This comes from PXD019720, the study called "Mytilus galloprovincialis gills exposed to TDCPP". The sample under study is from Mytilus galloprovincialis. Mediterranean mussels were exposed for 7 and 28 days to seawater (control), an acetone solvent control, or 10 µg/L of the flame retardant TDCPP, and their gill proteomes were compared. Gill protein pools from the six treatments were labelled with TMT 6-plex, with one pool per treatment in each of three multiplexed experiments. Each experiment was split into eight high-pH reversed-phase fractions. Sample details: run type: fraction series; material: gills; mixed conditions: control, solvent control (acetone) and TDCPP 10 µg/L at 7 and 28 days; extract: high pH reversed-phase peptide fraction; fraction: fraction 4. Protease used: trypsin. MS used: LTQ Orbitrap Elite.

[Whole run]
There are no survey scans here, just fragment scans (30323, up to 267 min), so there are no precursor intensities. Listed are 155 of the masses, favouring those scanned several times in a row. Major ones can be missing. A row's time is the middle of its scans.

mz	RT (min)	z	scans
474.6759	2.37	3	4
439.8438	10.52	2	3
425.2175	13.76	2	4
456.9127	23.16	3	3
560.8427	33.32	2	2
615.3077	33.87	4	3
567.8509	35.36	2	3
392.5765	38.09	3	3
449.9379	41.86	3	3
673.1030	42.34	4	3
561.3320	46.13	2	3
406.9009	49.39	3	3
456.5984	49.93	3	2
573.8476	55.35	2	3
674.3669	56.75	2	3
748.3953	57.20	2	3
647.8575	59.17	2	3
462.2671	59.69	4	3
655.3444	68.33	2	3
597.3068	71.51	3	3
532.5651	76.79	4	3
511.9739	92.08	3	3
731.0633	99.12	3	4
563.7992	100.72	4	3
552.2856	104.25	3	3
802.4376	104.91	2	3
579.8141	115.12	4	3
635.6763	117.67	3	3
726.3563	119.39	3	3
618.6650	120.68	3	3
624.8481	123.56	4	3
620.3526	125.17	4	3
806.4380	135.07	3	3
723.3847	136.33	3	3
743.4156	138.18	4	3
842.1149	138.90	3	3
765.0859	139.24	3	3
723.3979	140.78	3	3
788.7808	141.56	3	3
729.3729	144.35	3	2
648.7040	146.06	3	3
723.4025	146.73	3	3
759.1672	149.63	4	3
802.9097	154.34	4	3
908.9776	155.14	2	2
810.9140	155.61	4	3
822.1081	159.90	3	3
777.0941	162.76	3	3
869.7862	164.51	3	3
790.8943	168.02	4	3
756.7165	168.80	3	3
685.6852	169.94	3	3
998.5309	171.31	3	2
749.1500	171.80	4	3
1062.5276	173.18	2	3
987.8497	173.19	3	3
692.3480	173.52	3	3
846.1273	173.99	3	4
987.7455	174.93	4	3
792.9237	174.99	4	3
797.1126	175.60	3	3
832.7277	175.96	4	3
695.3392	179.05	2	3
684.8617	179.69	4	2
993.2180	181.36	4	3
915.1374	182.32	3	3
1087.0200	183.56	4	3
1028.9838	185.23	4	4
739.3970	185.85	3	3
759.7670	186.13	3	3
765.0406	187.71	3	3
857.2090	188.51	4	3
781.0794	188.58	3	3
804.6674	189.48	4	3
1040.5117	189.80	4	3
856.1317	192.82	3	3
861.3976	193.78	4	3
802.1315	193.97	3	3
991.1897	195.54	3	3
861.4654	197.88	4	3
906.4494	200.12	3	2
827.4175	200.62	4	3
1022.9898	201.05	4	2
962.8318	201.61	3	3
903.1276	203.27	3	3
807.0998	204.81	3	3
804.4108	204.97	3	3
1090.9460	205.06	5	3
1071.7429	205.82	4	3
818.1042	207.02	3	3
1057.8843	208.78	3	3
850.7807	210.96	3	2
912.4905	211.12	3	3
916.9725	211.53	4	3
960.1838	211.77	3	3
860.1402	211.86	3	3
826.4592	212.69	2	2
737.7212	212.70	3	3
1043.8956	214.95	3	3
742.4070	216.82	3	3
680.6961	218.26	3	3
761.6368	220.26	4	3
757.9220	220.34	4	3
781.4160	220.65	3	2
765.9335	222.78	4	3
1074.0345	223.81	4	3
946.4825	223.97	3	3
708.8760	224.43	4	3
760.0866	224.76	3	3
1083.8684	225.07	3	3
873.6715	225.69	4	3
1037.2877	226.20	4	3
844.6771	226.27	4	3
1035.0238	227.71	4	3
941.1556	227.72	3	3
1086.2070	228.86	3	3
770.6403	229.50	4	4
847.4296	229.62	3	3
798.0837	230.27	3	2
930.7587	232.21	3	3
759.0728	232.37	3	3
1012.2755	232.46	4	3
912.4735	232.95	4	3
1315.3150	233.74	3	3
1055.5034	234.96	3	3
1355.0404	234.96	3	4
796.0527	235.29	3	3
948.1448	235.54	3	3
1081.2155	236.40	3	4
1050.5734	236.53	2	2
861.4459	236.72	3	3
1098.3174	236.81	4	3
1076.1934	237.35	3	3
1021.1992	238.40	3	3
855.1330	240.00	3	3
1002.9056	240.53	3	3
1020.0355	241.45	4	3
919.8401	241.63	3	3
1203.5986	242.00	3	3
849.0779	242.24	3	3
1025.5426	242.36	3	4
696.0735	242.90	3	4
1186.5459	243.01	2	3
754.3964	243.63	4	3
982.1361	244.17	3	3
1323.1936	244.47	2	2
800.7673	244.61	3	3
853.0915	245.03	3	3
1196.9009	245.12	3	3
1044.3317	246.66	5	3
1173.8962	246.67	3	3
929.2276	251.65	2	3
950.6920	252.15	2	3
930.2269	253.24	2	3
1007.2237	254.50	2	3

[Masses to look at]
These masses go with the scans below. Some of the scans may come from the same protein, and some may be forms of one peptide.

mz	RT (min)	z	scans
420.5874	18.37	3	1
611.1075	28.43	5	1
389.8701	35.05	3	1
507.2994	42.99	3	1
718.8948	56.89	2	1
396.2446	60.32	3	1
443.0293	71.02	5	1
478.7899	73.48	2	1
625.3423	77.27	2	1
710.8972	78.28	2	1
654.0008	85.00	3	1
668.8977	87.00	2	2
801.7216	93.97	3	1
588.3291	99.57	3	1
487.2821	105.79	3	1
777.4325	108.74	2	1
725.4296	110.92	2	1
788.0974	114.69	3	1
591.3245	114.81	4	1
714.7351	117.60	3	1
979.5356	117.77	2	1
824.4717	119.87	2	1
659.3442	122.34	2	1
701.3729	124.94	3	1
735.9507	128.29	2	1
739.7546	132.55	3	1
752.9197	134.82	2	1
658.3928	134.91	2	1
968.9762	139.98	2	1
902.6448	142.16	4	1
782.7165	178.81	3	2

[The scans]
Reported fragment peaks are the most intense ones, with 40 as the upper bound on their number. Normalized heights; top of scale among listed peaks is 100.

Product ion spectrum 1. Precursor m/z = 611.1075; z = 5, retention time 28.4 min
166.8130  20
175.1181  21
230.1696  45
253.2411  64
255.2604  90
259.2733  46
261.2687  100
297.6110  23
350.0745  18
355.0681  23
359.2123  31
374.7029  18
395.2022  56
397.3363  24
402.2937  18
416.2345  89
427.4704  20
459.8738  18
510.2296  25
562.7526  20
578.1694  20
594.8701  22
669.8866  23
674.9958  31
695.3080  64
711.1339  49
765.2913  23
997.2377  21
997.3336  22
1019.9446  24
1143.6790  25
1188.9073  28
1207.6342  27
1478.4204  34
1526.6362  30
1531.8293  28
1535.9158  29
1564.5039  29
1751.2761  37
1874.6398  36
Fragment assignments: none
Interpretation: unassigned

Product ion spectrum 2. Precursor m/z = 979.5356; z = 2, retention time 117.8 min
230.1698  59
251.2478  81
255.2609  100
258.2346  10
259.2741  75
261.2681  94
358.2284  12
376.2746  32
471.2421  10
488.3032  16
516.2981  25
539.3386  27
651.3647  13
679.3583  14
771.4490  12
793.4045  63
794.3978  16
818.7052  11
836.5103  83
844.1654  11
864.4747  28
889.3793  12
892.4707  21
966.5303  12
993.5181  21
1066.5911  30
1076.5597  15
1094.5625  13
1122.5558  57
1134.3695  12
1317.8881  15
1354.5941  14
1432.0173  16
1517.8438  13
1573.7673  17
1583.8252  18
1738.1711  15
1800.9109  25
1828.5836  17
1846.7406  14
Fragment assignments: 376.27: y1 +K(tmt), 539.34: y2 +Y, 836.51: y5 +PSI, 1066.59: y7 +TE, 358.23: b2 +(tmt)-GA, 516.30: b4 +GT, 679.36: b5 +Y, 793.40: b6 +N, 892.47: b7 +V, 993.52: b8 +T, 1122.56: b9 +E, 1583.83: y12-NH3, 488.30: a4, 651.36: a5, 864.47: a7, 1094.56: a9, 230.17: cleaved tag
Interpretation: (tmt)-GAGTYNVTEPSIYK(tmt)
Est. probability: 99%

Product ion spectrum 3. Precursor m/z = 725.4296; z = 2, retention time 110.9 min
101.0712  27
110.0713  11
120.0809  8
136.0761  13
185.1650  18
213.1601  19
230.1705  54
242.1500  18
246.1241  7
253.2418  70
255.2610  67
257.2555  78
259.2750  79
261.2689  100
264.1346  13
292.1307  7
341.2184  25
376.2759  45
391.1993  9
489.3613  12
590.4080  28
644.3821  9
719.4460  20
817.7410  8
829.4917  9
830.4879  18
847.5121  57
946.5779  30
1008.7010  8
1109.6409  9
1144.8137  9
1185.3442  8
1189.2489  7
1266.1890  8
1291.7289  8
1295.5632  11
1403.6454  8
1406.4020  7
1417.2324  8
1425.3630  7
Fragment assignments: 376.28: y1 +K(tmt), 489.36: y2 +L, 590.41: y3 +T, 719.45: y4 +E, 847.51: y5 +Q, 946.58: y6 +V, 1109.64: y7 +Y, 213.16: b2 +VL, 341.22: b3 +Q, 829.49: y5-H2O, 830.49: y5-NH3, 185.17: a2, 391.20: int. QYV, 101.07: Imm-Q, 136.08: Imm-Y, 230.17: cleaved tag
Interpretation: VLQYVQETLK(tmt)
Est. probability: 99%

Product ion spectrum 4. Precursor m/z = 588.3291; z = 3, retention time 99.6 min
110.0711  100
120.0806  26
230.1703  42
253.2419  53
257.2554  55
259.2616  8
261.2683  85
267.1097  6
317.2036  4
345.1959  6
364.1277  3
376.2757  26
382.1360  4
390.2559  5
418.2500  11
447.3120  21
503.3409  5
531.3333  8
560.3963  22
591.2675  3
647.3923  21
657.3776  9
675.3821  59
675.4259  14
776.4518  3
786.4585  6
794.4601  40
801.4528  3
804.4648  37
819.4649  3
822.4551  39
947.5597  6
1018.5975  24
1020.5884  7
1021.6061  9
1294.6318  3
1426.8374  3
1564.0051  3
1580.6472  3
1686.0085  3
Fragment assignments: 376.28: y1 +K(tmt), 447.31: y2 +A, 560.40: y3 +L, 675.43: y4 +D, 804.46: y5 +E, 317.20: b1 +(tmt)-S, 418.25: b2 +T, 531.33: b3 +I, 675.38: b5 +GS, 822.46: b6 +F, 786.46: y5-H2O, 657.38: b5-H2O, 390.26: a2, 503.34: a3, 647.39: a5, 794.46: a6, 267.11: int. HE, 364.13: int. HED-H2O, 382.14: int. HED, 110.07: Imm-H, 120.08: Imm-F, 230.17: cleaved tag
Interpretation: (tmt)-STIGSFHEDLAK(tmt)
Est. probability: 99%

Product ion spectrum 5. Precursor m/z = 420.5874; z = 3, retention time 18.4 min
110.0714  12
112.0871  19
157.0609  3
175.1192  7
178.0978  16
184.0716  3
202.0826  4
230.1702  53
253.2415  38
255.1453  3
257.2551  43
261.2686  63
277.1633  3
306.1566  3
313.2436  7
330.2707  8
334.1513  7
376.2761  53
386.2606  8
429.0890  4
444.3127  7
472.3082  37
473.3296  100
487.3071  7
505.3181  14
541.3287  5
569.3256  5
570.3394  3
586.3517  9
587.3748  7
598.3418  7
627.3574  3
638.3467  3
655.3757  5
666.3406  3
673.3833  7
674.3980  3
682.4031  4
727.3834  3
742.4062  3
Fragment assignments: 376.28: y1 +K(tmt), 473.33: y2 +P, 587.37: y3 +N, 674.40: y4 +S, 472.31: b2 +NK(tmt), 586.35: b3 +N, 673.38: b4 +S, 569.33: b3-NH3, 655.38: b4-H2O, 444.31: a2, 230.17: cleaved tag
Interpretation: NK(tmt)NSNPK(tmt)
Est. probability: 99%

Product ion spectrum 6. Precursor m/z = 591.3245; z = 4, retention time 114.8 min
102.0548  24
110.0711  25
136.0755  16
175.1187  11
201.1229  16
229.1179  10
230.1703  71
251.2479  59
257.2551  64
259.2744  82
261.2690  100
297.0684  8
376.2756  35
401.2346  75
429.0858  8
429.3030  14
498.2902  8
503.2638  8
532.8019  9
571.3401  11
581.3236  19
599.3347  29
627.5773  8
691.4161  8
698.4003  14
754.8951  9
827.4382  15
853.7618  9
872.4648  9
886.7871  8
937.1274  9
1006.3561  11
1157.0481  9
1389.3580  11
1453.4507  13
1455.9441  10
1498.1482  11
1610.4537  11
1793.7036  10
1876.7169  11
Fragment assignments: 175.12: y1 +R, 401.23: b2 +(tmt)-GN, 498.29: b3 +P, 599.33: b4 +T, 698.40: b5 +V, 827.44: b6 +E, 581.32: b4-H2O, 571.34: a4, 102.05: Imm-E, 230.17: cleaved tag
Interpretation: (tmt)-GNPTVEVDLNTEK(tmt)GQFR
Est. probability: 90%

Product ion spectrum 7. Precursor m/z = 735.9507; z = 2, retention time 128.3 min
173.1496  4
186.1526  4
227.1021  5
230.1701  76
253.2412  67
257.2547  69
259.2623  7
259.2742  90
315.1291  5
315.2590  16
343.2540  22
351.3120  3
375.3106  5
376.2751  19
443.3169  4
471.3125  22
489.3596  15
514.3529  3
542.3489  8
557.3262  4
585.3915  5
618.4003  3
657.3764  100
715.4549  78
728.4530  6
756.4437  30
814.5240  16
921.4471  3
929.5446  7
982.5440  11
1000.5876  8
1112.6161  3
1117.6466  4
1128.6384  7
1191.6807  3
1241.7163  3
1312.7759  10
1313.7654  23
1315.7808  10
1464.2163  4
Fragment assignments: 376.28: y1 +K(tmt), 489.36: y2 +L, 618.40: y3 +E, 715.45: y4 +P, 814.52: y5 +V, 929.54: y6 +D, 1000.59: y7 +A, 1128.64: y8 +Q, 343.25: b1 +(tmt)-L, 471.31: b2 +Q, 542.35: b3 +A, 657.38: b4 +D, 756.44: b5 +V, 982.54: b7 +PE, 315.26: a1, 443.32: a2, 514.35: a3, 728.45: a5, 227.10: int. PE, 315.13: int. QAD, 230.17: cleaved tag
Interpretation: (tmt)-LQADVPELK(tmt)
Est. probability: 99%

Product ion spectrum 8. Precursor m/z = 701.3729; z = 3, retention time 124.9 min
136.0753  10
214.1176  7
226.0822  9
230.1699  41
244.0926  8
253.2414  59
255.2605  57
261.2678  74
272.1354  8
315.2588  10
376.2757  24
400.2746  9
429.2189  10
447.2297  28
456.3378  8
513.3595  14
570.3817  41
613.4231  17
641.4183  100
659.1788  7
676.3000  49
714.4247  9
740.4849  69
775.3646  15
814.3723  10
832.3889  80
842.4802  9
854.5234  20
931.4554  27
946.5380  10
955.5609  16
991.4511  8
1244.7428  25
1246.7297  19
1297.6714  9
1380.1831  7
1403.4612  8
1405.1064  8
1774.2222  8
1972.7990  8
Fragment assignments: 447.23: y5, 676.30: y8 +GGD, 775.36: y9 +V, 832.39: y10 +G, 931.46: y11 +V, 400.27: b2 +(tmt)-GL, 513.36: b3 +I, 570.38: b4 +G, 641.42: b5 +A, 740.48: b6 +V, 854.52: b7 +N, 272.14: y3-NH3, 429.22: y5-H2O, 814.37: y10-H2O, 613.42: a5, 214.12: int. VN, 226.08: int. NE-H2O, 244.09: int. NE, 230.17: cleaved tag
Interpretation: (tmt)-GLIGAVNESTVGVGGDSAGGR
Est. probability: 99%

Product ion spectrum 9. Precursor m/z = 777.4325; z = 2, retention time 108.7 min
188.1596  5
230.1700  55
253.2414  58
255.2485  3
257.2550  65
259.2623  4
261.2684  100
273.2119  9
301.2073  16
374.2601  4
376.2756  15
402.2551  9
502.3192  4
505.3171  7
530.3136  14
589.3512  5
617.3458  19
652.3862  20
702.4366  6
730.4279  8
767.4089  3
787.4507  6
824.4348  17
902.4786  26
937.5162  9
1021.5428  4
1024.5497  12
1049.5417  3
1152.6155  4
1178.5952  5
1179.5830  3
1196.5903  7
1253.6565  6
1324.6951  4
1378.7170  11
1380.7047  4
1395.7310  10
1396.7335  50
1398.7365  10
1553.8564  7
Fragment assignments: 376.28: y1 +K(tmt), 505.32: y2 +E, 652.39: y3 +F, 767.41: y4 +D, 824.43: y5 +G, 937.52: y6 +L, 1024.55: y7 +S, 1152.62: y8 +Q, 1253.66: y9 +T, 301.21: b1 +(tmt)-A, 402.26: b2 +T, 530.31: b3 +Q, 617.35: b4 +S, 730.43: b5 +L, 787.45: b6 +G, 902.48: b7 +D, 1049.54: b8 +F, 1178.60: b9 +E, 273.21: a1, 374.26: a2, 502.32: a3, 589.35: a4, 702.44: a5, 1553.86: prec, 230.17: cleaved tag
Interpretation: (tmt)-ATQSLGDFEK(tmt)
Est. probability: 99%

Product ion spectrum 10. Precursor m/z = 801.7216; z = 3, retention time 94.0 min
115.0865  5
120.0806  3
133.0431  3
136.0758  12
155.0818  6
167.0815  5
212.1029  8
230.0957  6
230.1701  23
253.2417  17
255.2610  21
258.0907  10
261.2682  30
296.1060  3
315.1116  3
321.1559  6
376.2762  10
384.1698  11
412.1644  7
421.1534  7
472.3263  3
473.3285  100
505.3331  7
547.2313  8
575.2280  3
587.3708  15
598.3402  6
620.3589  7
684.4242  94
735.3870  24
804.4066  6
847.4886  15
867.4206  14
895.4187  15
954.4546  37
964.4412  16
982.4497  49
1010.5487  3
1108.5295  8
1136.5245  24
Fragment assignments: 376.28: y1 +K(tmt), 473.33: y2 +P, 587.37: y3 +N, 684.42: y4 +P, 847.49: y5 +Y, 1010.55: y6 +Y, 505.33: b2 +FK(tmt), 620.36: b3 +D, 735.39: b4 +D, 895.42: b5 +C(cam), 982.45: b6 +S, 1136.52: b8 +PG, 964.44: b6-H2O, 867.42: a5, 954.45: a6, 1108.53: a8, 155.08: int. PG, 212.10: int. PN, 230.10: int. PC(cam)-CO, 258.09: int. PC(cam), 315.11: int. GPC(cam), 412.16: int. PGPC(cam), 421.15: int. PC(cam)Y, 575.23: int. PGPC(cam)Y, 120.08: Imm-F, 133.04: Imm-C(cam), 136.08: Imm-Y, 230.17: cleaved tag
Interpretation: FK(tmt)DDC(cam)SPGPC(cam)YYPNPK(tmt)
Est. probability: 99%

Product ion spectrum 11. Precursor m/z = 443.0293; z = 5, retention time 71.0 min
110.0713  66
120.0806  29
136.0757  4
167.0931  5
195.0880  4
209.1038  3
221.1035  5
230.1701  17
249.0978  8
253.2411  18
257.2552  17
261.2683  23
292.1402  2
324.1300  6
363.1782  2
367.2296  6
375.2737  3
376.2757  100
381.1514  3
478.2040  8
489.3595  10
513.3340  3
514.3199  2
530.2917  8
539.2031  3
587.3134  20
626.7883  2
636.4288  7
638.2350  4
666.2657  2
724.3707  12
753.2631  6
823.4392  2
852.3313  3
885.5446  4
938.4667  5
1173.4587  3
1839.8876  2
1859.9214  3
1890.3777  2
Fragment assignments: 376.28: y1 +K(tmt), 489.36: y2 +I, 636.43: y3 +F, 367.23: b1 +(tmt)-H, 530.29: b2 +Y, 587.31: b3 +G, 724.37: b4 +H, 823.44: b5 +V, 938.47: b6 +D, 626.79: b9^2+ +C(cam)PG, 167.09: int. GH-CO, 195.09: int. GH, 209.10: int. HA, 292.14: int. PGH, 324.13: int. HAD, 363.18: int. PGHA, 381.15: int. GHAD, 478.20: int. PGHAD, 110.07: Imm-H, 120.08: Imm-F, 136.08: Imm-Y, 230.17: cleaved tag
Interpretation: (tmt)-HYGHVDC(cam)PGHADFIK(tmt)
Est. probability: 99%

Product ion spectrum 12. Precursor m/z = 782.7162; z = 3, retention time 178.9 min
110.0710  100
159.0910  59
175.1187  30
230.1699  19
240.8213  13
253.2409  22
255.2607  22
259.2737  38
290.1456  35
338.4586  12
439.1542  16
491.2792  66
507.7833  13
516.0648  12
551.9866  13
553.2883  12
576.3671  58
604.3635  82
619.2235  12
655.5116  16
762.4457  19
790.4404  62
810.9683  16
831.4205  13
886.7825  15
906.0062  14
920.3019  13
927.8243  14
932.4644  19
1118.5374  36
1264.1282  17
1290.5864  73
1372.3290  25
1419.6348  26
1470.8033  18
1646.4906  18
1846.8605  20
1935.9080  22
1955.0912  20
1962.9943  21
Fragment assignments: 175.12: y1 +R, 290.15: y2 +D, 831.42: y7, 932.46: y8 +T, 1118.54: y9 +W, 1290.59: y11 +GD, 1419.63: y12 +E, 491.28: b2 +(tmt)-FN, 604.36: b3 +I, 790.44: b4 +W, 576.37: a3, 762.45: a4, 439.15: int. HEGD, 110.07: Imm-H, 159.09: Imm-W, 230.17: cleaved tag
Interpretation: (tmt)-FNIWHEGDWTEVVVDDR
Est. probability: 99%

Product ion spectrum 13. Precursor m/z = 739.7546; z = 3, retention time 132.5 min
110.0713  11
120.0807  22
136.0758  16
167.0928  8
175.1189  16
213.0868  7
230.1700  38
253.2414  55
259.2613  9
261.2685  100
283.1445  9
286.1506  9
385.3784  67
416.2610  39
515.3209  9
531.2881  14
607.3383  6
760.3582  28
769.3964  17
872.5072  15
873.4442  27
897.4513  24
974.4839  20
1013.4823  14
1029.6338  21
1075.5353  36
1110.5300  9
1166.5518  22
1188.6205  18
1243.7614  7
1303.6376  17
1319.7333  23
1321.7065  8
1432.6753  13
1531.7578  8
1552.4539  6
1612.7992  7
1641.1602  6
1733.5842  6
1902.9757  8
Fragment assignments: 175.12: y1 +R, 416.26: y4 +IGA, 531.29: y5 +D, 760.36: y7 +ND, 873.44: y8 +I, 974.48: y9 +T, 1075.54: y10 +T, 1188.62: y11 +I, 1303.64: y12 +D, 1531.76: y14 +VE, 1029.63: b5, 515.32: b5^2+, 1243.76: b7 +IT, 286.15: y3-NH3, 230.17: cleaved tag
Interpretation: (tmt)-K(tmt)VVEDITTINDDIGAR
Est. probability: 99%

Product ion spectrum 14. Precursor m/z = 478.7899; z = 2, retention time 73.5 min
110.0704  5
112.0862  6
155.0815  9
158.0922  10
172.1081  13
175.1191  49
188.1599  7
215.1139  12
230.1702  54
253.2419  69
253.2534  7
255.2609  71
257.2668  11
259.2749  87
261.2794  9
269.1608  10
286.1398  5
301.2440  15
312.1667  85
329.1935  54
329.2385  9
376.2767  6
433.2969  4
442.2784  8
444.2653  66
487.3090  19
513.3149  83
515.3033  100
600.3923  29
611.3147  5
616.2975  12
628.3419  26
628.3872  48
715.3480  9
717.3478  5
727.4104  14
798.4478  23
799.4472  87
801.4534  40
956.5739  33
Fragment assignments: 175.12: y1 +R, 329.19: y3 +PG, 442.28: y4 +I, 513.31: y5 +A, 628.34: y6 +D, 329.24: b1 +(tmt)-V, 444.27: b2 +D, 515.30: b3 +A, 628.39: b4 +I, 158.09: y1-NH3, 215.11: y2-NH3, 312.17: y3-NH3, 611.31: y6-NH3, 301.24: a1, 487.31: a3, 600.39: a4, 956.57: prec, 155.08: int. PG, 112.09: Imm-R-NH3, 230.17: cleaved tag
Interpretation: (tmt)-VDAIPGR
Est. probability: 99%

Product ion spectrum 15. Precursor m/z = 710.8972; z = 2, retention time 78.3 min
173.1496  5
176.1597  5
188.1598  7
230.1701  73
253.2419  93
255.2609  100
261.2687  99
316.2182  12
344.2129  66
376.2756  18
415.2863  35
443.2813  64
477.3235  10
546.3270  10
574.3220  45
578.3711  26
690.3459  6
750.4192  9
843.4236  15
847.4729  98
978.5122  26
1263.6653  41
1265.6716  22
Fragment assignments: 376.28: y1 +K(tmt), 477.32: y2 +T, 578.37: y3 +T, 750.42: y5 +GD, 847.47: y6 +P, 978.51: y7 +M, 344.21: b1 +(tmt)-N, 443.28: b2 +V, 574.32: b3 +M, 843.42: b6 +PGD, 316.22: a1, 415.29: a2, 546.33: a3, 230.17: cleaved tag
Interpretation: (tmt)-NVMPGDTTK(tmt)
Est. probability: 99%

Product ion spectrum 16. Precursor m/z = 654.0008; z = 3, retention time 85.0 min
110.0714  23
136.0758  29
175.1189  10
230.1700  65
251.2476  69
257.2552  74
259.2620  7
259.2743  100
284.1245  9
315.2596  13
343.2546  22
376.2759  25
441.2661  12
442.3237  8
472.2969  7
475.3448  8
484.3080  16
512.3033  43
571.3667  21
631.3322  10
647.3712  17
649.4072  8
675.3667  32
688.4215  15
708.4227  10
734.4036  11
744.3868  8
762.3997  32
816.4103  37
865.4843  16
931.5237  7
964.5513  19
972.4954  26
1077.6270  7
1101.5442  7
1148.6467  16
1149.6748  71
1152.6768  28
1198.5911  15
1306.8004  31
Fragment assignments: 175.12: y1 +R, 631.33: y5, 816.41: y7 +GQ, 972.50: y9 +GV, 1101.54: y10 +E, 1198.59: y11 +P, 441.27: b3 +(tmt)-GPG, 512.30: b4 +A, 675.37: b5 +Y, 762.40: b6 +S, 744.39: b6-H2O, 484.31: a4, 647.37: a5, 734.40: a6, 284.12: int. PEG, 110.07: Imm-H, 136.08: Imm-Y, 230.17: cleaved tag
Interpretation: (tmt)-GPGAYSPEGVGQTAHFR
Est. probability: 99%

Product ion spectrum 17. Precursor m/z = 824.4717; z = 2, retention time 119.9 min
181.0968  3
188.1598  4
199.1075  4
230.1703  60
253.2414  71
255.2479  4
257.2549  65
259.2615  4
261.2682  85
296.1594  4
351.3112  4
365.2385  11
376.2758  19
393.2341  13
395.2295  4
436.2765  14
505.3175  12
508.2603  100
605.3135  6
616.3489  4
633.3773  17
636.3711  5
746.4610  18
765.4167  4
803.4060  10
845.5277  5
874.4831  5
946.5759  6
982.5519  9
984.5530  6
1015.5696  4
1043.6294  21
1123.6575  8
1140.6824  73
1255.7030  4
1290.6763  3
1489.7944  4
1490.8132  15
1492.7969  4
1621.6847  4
Fragment assignments: 376.28: y1 +K(tmt), 505.32: y2 +E, 633.38: y3 +Q, 746.46: y4 +L, 845.53: y5 +V, 946.58: y6 +T, 1043.63: y7 +P, 1140.68: y8 +P, 1255.70: y9 +D, 393.23: b1 +(tmt)-Y, 508.26: b2 +D, 605.31: b3 +P, 803.41: b5 +PT, 1015.57: b7 +VL, 616.35: y3-NH3, 1123.66: y8-NH3, 365.24: a1, 181.10: int. PT-H2O, 199.11: int. PT, 296.16: int. PPT, 395.23: int. PPTV, 636.37: int. PPTVLQ, 230.17: cleaved tag
Interpretation: (tmt)-YDPPTVLQEK(tmt)
Est. probability: 99%

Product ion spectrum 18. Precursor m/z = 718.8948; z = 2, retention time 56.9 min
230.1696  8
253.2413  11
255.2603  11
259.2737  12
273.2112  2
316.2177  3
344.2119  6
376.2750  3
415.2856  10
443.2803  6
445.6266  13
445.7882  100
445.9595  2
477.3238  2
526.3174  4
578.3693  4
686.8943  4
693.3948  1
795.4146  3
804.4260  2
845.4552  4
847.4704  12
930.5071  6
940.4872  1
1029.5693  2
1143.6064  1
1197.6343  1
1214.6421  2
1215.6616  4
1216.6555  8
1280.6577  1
Compared with scan 15, this peptide measures about 16.00 Da heavier. The peaks in common include that scan's b1, b2, y1, y2, y3 and y6.
Fragment assignments: 376.28: y1 +K(tmt), 477.32: y2 +T, 578.37: y3 +T, 693.39: y4 +D, 847.47: y6 +PG, 344.21: b1 +(tmt)-N, 443.28: b2 +V, 930.51: y7-CH4SO, 1029.57: y8-CH4SO, 526.32: b3-CH4SO, 795.41: b6-CH4SO, 316.22: a1, 415.29: a2, 686.89: prec-CH4SO^2+, 230.17: cleaved tag
Interpretation: (tmt)-NVM(ox)PGDTTK(tmt)
Est. probability: 99%

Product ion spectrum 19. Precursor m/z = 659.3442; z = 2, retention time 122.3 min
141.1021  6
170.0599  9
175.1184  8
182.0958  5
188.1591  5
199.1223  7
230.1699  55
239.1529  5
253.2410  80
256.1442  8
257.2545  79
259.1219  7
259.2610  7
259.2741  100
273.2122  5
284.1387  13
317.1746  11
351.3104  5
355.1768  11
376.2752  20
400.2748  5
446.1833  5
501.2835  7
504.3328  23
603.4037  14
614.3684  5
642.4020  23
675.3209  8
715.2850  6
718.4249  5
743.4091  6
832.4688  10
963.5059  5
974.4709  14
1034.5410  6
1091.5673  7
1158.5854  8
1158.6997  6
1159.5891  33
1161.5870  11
Fragment assignments: none
Interpretation: none found

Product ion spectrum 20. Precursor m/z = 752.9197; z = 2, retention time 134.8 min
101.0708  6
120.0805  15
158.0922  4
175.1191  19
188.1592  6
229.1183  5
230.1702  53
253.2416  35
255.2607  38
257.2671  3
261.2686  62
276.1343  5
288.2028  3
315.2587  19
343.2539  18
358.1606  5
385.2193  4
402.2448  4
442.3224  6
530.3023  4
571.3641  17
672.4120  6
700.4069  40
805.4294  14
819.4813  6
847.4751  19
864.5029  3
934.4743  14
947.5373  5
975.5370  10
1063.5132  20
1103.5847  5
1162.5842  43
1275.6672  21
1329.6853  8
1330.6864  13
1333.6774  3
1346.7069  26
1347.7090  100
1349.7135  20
Fragment assignments: 175.12: y1 +R, 288.20: y2 +L, 402.24: y3 +N, 530.30: y4 +Q, 805.43: y6 +FQ, 934.47: y7 +E, 1063.51: y8 +E, 1162.58: y9 +V, 343.25: b1 +(tmt)-I, 442.32: b2 +V, 571.36: b3 +E, 700.41: b4 +E, 847.48: b5 +F, 975.54: b6 +Q, 1103.58: b7 +Q, 158.09: y1-NH3, 385.22: y3-NH3, 315.26: a1, 672.41: a4, 819.48: a5, 947.54: a6, 358.16: int. VEE, 101.07: Imm-Q, 120.08: Imm-F, 230.17: cleaved tag
Interpretation: (tmt)-IVEEFQQNLR
Est. probability: 99%

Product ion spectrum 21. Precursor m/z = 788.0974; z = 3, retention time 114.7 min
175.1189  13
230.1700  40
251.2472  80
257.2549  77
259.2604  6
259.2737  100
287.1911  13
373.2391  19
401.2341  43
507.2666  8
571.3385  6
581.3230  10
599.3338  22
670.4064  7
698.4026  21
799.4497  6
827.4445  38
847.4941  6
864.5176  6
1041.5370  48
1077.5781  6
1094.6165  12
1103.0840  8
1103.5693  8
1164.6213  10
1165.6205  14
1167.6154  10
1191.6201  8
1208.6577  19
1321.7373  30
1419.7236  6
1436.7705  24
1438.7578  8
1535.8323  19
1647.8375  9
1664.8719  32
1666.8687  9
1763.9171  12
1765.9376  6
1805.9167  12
The same neutral mass as scan 6, at another charge and at about the same time. Shared peaks include scan 6's b2, b4, b5, b6 and y1.
Fragment assignments: 175.12: y1 +R, 507.27: y4 +GQF, 864.52: y5 +K(tmt), 1094.62: y7 +TE, 1208.66: y8 +N, 1321.74: y9 +L, 1436.77: y10 +D, 1535.83: y11 +V, 1664.87: y12 +E, 287.19: b1 +(tmt)-G, 401.23: b2 +N, 599.33: b4 +PT, 698.40: b5 +V, 827.44: b6 +E, 1041.54: b8 +VD, 847.49: y5-NH3, 1077.58: y7-NH3, 1191.62: y8-NH3, 1647.84: y12-NH3, 581.32: b4-H2O, 373.24: a2, 571.34: a4, 670.41: a5, 799.45: a6, 230.17: cleaved tag
Interpretation: (tmt)-GNPTVEVDLNTEK(tmt)GQFR
Est. probability: 99%

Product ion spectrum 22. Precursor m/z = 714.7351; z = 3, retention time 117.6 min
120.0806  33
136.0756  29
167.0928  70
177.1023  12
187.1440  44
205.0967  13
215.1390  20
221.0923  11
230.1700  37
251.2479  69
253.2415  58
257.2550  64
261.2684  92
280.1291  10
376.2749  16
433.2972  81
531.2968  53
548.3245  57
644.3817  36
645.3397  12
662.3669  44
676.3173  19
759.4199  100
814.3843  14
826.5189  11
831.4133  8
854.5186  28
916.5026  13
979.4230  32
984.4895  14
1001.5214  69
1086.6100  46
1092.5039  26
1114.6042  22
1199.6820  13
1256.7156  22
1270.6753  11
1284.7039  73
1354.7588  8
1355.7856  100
Fragment assignments: 376.27: y1 +K(tmt), 433.30: y2 +G, 548.32: y3 +N(deam), 662.37: y4 +N, 759.42: y5 +P, 831.41: b6, 1001.52: b8 +IG, 1114.60: b9 +I, 1284.70: b11 +LG, 531.30: y3-NH3, 645.34: y4-NH3, 814.38: b6-NH3, 984.49: b8-NH3, 1086.61: a9, 1256.72: a11, 230.17: cleaved tag
Interpretation: (tmt)-SRDEGGIGILGVPNN(deam)GK(tmt)
Est. probability: 98%

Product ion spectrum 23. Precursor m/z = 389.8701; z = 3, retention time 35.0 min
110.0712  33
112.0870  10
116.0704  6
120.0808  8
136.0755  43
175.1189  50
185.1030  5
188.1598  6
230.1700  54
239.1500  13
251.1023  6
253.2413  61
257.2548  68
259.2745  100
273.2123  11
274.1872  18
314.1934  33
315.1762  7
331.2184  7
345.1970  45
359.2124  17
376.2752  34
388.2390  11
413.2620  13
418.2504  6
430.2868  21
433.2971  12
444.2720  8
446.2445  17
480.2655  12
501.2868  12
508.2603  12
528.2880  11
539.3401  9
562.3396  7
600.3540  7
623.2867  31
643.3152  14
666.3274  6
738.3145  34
Fragment assignments: 175.12: y1 +R, 331.22: y2 +R, 430.29: y3 +V, 345.20: b1 +(tmt)-D, 508.26: b2 +Y, 623.29: b3 +D, 738.31: b4 +D, 314.19: y2-NH3, 413.26: y3-NH3, 528.29: y4-NH3, 643.32: y5-NH3, 480.27: a2, 112.09: Imm-R-NH3, 136.08: Imm-Y, 230.17: cleaved tag
Interpretation: (tmt)-DYDDVRR
Est. probability: 99%

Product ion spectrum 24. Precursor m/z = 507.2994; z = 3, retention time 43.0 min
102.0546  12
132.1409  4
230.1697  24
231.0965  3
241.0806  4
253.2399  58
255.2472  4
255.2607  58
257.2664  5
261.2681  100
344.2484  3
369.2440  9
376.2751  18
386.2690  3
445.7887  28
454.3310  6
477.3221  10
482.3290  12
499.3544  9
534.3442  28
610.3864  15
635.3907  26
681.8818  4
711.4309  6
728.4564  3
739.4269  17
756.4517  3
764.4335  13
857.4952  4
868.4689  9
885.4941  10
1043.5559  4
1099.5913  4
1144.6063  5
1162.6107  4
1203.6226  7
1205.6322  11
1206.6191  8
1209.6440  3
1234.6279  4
Fragment assignments: 376.28: y1 +K(tmt), 477.32: y2 +T, 534.34: y3 +G, 635.39: y4 +T, 764.43: y5 +E, 386.27: b1 +(tmt)-R, 499.35: b2 +L, 756.45: b4 +QE, 885.49: b5 +E, 1043.56: b7 +TG, 1144.61: b8 +T, 482.33: b2-NH3, 610.39: b3-NH3, 739.43: b4-NH3, 868.47: b5-NH3, 728.46: a4, 102.05: Imm-E, 230.17: cleaved tag
Interpretation: (tmt)-RLQEETGTK(tmt)
Est. probability: 99%

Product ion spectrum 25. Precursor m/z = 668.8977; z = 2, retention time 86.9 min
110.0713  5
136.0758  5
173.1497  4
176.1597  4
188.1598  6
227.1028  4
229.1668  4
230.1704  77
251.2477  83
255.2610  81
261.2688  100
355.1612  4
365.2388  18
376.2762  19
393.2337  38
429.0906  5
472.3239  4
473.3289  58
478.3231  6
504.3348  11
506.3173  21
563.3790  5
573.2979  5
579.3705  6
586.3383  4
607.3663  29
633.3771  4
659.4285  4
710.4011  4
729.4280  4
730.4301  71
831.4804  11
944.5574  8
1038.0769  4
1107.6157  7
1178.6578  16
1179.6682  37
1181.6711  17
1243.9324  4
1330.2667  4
Fragment assignments: 376.28: y1 +K(tmt), 504.33: y2 +Q, 633.38: y3 +E, 730.43: y4 +P, 831.48: y5 +T, 944.56: y6 +L, 393.23: b1 +(tmt)-Y, 506.32: b2 +L, 607.37: b3 +T, 365.24: a1, 478.32: a2, 579.37: a3, 355.16: int. PEQ, 136.08: Imm-Y, 230.17: cleaved tag
Interpretation: (tmt)-YLTPEQK(tmt)
Est. probability: 99%

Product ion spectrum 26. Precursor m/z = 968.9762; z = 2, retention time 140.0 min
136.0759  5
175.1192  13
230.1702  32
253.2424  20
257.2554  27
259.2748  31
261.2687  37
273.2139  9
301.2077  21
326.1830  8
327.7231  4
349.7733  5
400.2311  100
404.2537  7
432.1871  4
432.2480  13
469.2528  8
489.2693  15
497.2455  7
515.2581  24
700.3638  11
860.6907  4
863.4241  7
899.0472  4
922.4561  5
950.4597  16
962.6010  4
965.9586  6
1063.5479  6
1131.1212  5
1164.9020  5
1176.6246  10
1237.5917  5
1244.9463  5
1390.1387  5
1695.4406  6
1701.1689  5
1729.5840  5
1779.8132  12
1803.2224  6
Fragment assignments: 175.12: y1 +R, 400.23: y4 +GPA, 515.26: y5 +N(deam), 1237.59: y11, 301.21: b1 +(tmt)-A, 432.25: b2 +M, 489.27: b3 +G, 700.36: b5 +PN, 863.42: b6 +Y, 950.46: b7 +S, 1063.55: b8 +I, 1176.62: b9 +I, 326.18: y3-NH3, 273.21: a1, 404.25: a2, 432.19: int. GPNY, 136.08: Imm-Y, 230.17: cleaved tag
Interpretation: (tmt)-AMGPNYSIIMDN(deam)GPAR
Est. probability: 90%

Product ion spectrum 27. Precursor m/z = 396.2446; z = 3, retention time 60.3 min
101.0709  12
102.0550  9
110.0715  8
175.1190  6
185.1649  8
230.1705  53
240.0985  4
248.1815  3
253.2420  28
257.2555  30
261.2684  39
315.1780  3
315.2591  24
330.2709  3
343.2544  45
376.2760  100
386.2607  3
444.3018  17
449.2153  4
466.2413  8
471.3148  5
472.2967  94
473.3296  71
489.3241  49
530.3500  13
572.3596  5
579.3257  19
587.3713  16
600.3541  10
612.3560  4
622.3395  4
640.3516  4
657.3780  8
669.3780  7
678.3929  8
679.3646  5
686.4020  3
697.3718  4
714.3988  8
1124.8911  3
Fragment assignments: 376.28: y1 +K(tmt), 473.33: y2 +P, 530.35: y3 +G, 587.37: y4 +G, 343.25: b1 +(tmt)-I, 472.30: b2 +E, 600.35: b3 +Q, 657.38: b4 +G, 714.40: b5 +G, 640.35: b4-NH3, 697.37: b5-NH3, 315.26: a1, 444.30: a2, 572.36: a3, 686.40: a5, 101.07: Imm-Q, 102.06: Imm-E, 230.17: cleaved tag
Interpretation: (tmt)-IEQGGPK(tmt)
Est. probability: 99%

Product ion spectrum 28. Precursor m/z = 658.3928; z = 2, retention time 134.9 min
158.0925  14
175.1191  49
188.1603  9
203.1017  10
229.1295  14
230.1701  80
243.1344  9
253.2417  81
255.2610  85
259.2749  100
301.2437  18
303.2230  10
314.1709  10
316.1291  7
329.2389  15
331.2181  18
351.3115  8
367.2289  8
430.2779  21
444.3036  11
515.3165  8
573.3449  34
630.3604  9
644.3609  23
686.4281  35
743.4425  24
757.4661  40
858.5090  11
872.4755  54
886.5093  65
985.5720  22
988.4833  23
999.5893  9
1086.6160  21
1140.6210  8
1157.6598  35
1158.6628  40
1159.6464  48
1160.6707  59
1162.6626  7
Fragment assignments: 175.12: y1 +R, 430.28: y4 +LAA, 630.36: y6 +AE, 743.44: y7 +L, 985.57: y9 +IE, 331.22: b1 +(tmt)-T, 444.30: b2 +I, 573.34: b3 +E, 686.43: b4 +L, 757.47: b5 +A, 886.51: b6 +E, 999.59: b7 +L, 158.09: y1-NH3, 229.13: y2-NH3, 303.22: a1, 858.51: a6, 314.17: int. ELA, 230.17: cleaved tag
Interpretation: (tmt)-TIELAELAAR
Est. probability: 99%

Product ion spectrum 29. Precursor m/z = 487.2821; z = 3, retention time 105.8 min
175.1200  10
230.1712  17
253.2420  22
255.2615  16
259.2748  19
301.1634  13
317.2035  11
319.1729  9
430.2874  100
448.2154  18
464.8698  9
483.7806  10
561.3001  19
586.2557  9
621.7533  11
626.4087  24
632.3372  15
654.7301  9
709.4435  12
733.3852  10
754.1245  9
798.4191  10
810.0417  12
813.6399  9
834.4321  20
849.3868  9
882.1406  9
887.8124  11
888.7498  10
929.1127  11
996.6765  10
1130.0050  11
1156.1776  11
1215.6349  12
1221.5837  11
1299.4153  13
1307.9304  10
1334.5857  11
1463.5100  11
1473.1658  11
Fragment assignments: 175.12: y1 +R, 319.17: y3 +SG, 448.22: y4 +E, 561.30: y5 +I, 632.34: y6 +A, 733.39: y7 +T, 834.43: y8 +T, 317.20: b1 +(tmt)-S, 430.29: b2 +I, 626.41: b4 +PV, 301.16: y3-H2O, 709.44: b5-H2O, 230.17: cleaved tag
Interpretation: (tmt)-SIPVTTAIESGR
Est. probability: 99%

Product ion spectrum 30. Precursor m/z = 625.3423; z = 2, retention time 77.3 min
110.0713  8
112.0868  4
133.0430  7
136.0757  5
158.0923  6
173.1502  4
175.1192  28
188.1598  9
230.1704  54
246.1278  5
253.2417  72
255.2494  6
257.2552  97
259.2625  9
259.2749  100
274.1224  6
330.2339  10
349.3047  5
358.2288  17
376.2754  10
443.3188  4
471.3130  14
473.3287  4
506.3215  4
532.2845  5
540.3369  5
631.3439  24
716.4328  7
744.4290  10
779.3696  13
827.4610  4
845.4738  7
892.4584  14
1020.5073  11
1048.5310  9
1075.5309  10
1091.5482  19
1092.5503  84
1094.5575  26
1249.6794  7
Fragment assignments: 175.12: y1 +R, 779.37: y6, 892.46: y7 +I, 358.23: b1 +(tmt)-Q, 471.31: b2 +I, 631.34: b3 +C(cam), 744.43: b4 +I, 845.47: b5 +T, 158.09: y1-NH3, 827.46: b5-H2O, 330.23: a1, 443.32: a2, 716.43: a4, 1249.68: prec, 112.09: Imm-R-NH3, 133.04: Imm-C(cam), 230.17: cleaved tag
Interpretation: (tmt)-QIC(cam)ITTER
Est. probability: 99%

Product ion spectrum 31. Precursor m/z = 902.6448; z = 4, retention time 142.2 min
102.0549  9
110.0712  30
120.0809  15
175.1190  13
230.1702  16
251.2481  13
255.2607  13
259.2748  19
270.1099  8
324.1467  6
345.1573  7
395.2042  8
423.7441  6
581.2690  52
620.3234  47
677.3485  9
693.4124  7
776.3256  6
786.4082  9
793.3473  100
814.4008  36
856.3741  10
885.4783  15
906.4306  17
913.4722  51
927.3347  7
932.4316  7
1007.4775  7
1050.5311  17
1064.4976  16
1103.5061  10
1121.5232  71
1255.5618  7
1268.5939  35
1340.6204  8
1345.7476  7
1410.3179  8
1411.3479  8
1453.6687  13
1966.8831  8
Fragment assignments: none
Interpretation: no peptide assigned

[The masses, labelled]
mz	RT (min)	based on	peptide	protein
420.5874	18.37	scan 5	NK(tmt)NSNPK(tmt)	Enolase (A0A8B6C2P9)
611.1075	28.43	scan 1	unassigned	-
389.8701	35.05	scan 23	(tmt)-DYDDVRR	Leucyl aminopeptidase (A0A8B6EFR5)
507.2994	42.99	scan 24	(tmt)-RLQEETGTK(tmt)	KH domain-containing, RNA-binding, signal transduction-associated protein 2 (A0A8B6BSC1)
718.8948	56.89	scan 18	(tmt)-NVM(ox)PGDTTK(tmt)	Outer dense fiber protein 3 (A0A8B6DGA0)
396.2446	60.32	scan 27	(tmt)-IEQGGPK(tmt)	KH domain-containing, RNA-binding, signal transduction-associated protein 2 (A0A8B6BSC1)
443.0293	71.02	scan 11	(tmt)-HYGHVDC(cam)PGHADFIK(tmt)	Elongation factor Tu, mitochondrial (A0A8B6EGY0)
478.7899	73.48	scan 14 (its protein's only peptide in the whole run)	(tmt)-VDAIPGR	COII (rests on one peptide)
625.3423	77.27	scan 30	(tmt)-QIC(cam)ITTER	Cilia- and flagella-associated protein 43 (A0A8B6DYY6)
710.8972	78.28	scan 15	(tmt)-NVMPGDTTK(tmt)	Outer dense fiber protein 3 (A0A8B6DGA0)
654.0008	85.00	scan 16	(tmt)-GPGAYSPEGVGQTAHFR	Outer dense fiber protein 3 (A0A8B6DGA0)
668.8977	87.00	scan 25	(tmt)-YLTPEQK(tmt)	Cilia- and flagella-associated protein 43 (A0A8B6DYY6)
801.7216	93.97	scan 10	FK(tmt)DDC(cam)SPGPC(cam)YYPNPK(tmt)	Outer dense fiber protein 3 (A0A8B6DGA0)
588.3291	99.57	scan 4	(tmt)-STIGSFHEDLAK(tmt)	Outer dense fiber protein 3 (A0A8B6DGA0)
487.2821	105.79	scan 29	(tmt)-SIPVTTAIESGR	Leucyl aminopeptidase (A0A8B6EFR5)
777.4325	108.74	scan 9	(tmt)-ATQSLGDFEK(tmt)	Arachidonate 5-lipoxygenase (A0A8B6EVT8)
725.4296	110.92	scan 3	VLQYVQETLK(tmt)	Leucyl aminopeptidase (A0A8B6EFR5)
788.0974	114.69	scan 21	(tmt)-GNPTVEVDLNTEK(tmt)GQFR	Enolase (A0A8B6C2P9)
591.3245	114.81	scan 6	(tmt)-GNPTVEVDLNTEK(tmt)GQFR	Enolase (A0A8B6C2P9)
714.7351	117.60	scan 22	(tmt)-SRDEGGIGILGVPNN(deam)GK(tmt)	Arachidonate 5-lipoxygenase (A0A8B6EVT8)
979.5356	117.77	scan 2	(tmt)-GAGTYNVTEPSIYK(tmt)	Outer dense fiber protein 3 (A0A8B6DGA0)
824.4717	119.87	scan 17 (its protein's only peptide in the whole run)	(tmt)-YDPPTVLQEK(tmt)	VHS domain-containing protein (A0A8B6DJ40) (rests on one peptide)
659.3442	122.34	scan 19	unassigned	-
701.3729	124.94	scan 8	(tmt)-GLIGAVNESTVGVGGDSAGGR	Alpha/beta hydrolase fold-3 domain-containing protein (A0A8B6FEK5)
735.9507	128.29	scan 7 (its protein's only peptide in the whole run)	(tmt)-LQADVPELK(tmt)	IST1 homolog (A0A8B6EWB6) (rests on one peptide)
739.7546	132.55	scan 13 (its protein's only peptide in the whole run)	(tmt)-K(tmt)VVEDITTINDDIGAR	Parvin (A0A8B6E2B2) (rests on one peptide)
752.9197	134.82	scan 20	(tmt)-IVEEFQQNLR	Arachidonate 5-lipoxygenase (A0A8B6EVT8)
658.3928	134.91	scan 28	(tmt)-TIELAELAAR	Cilia- and flagella-associated protein 43 (A0A8B6DYY6)
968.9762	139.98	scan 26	(tmt)-AMGPNYSIIMDN(deam)GPAR	Leucyl aminopeptidase (A0A8B6EFR5)
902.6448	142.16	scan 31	unassigned	-
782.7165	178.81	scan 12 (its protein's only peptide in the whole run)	(tmt)-FNIWHEGDWTEVVVDDR	Calpain, invertebrate (A0A8B6BV54) (rests on one peptide)

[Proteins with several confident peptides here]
- Scans 2, 4, 10, 15, 16 and 18: 5 peptides of Outer dense fiber protein 3 (MGAL_10B080979, A0A8B6DGA0). These scans cover residues 55-70, 98-114, 164-175, 178-191 and 203-211 of its 252 residues.
- Scans 3, 23, 26 and 29: 4 peptides of Leucyl aminopeptidase (MGAL_10B063438, A0A8B6EFR5). These scans cover residues 83-89, 168-179, 198-207 and 388-403 of its 518 residues.
- Scans 5, 6 and 21: 2 peptides of Enolase (MGAL_10B060766, A0A8B6C2P9). These scans cover residues 16-32 and 263-269 of its 433 residues.
- Scans 9, 20 and 22: 3 peptides of Arachidonate 5-lipoxygenase (MGAL_10B037563, A0A8B6EVT8). These scans cover residues 501-517, 600-609 and 620-629 of its 660 residues.
- Scans 24 and 27: 2 peptides of KH domain-containing, RNA-binding, signal transduction-associated protein 2 (MGAL_10B024109, A0A8B6BSC1). These scans cover residues 91-97 and 143-151 of its 411 residues.
- Scans 25, 28 and 30: 3 peptides of Cilia- and flagella-associated protein 43 (MGAL_10B058930, A0A8B6DYY6). These scans cover residues 155-162, 993-1002 and 1143-1149 of its 1732 residues.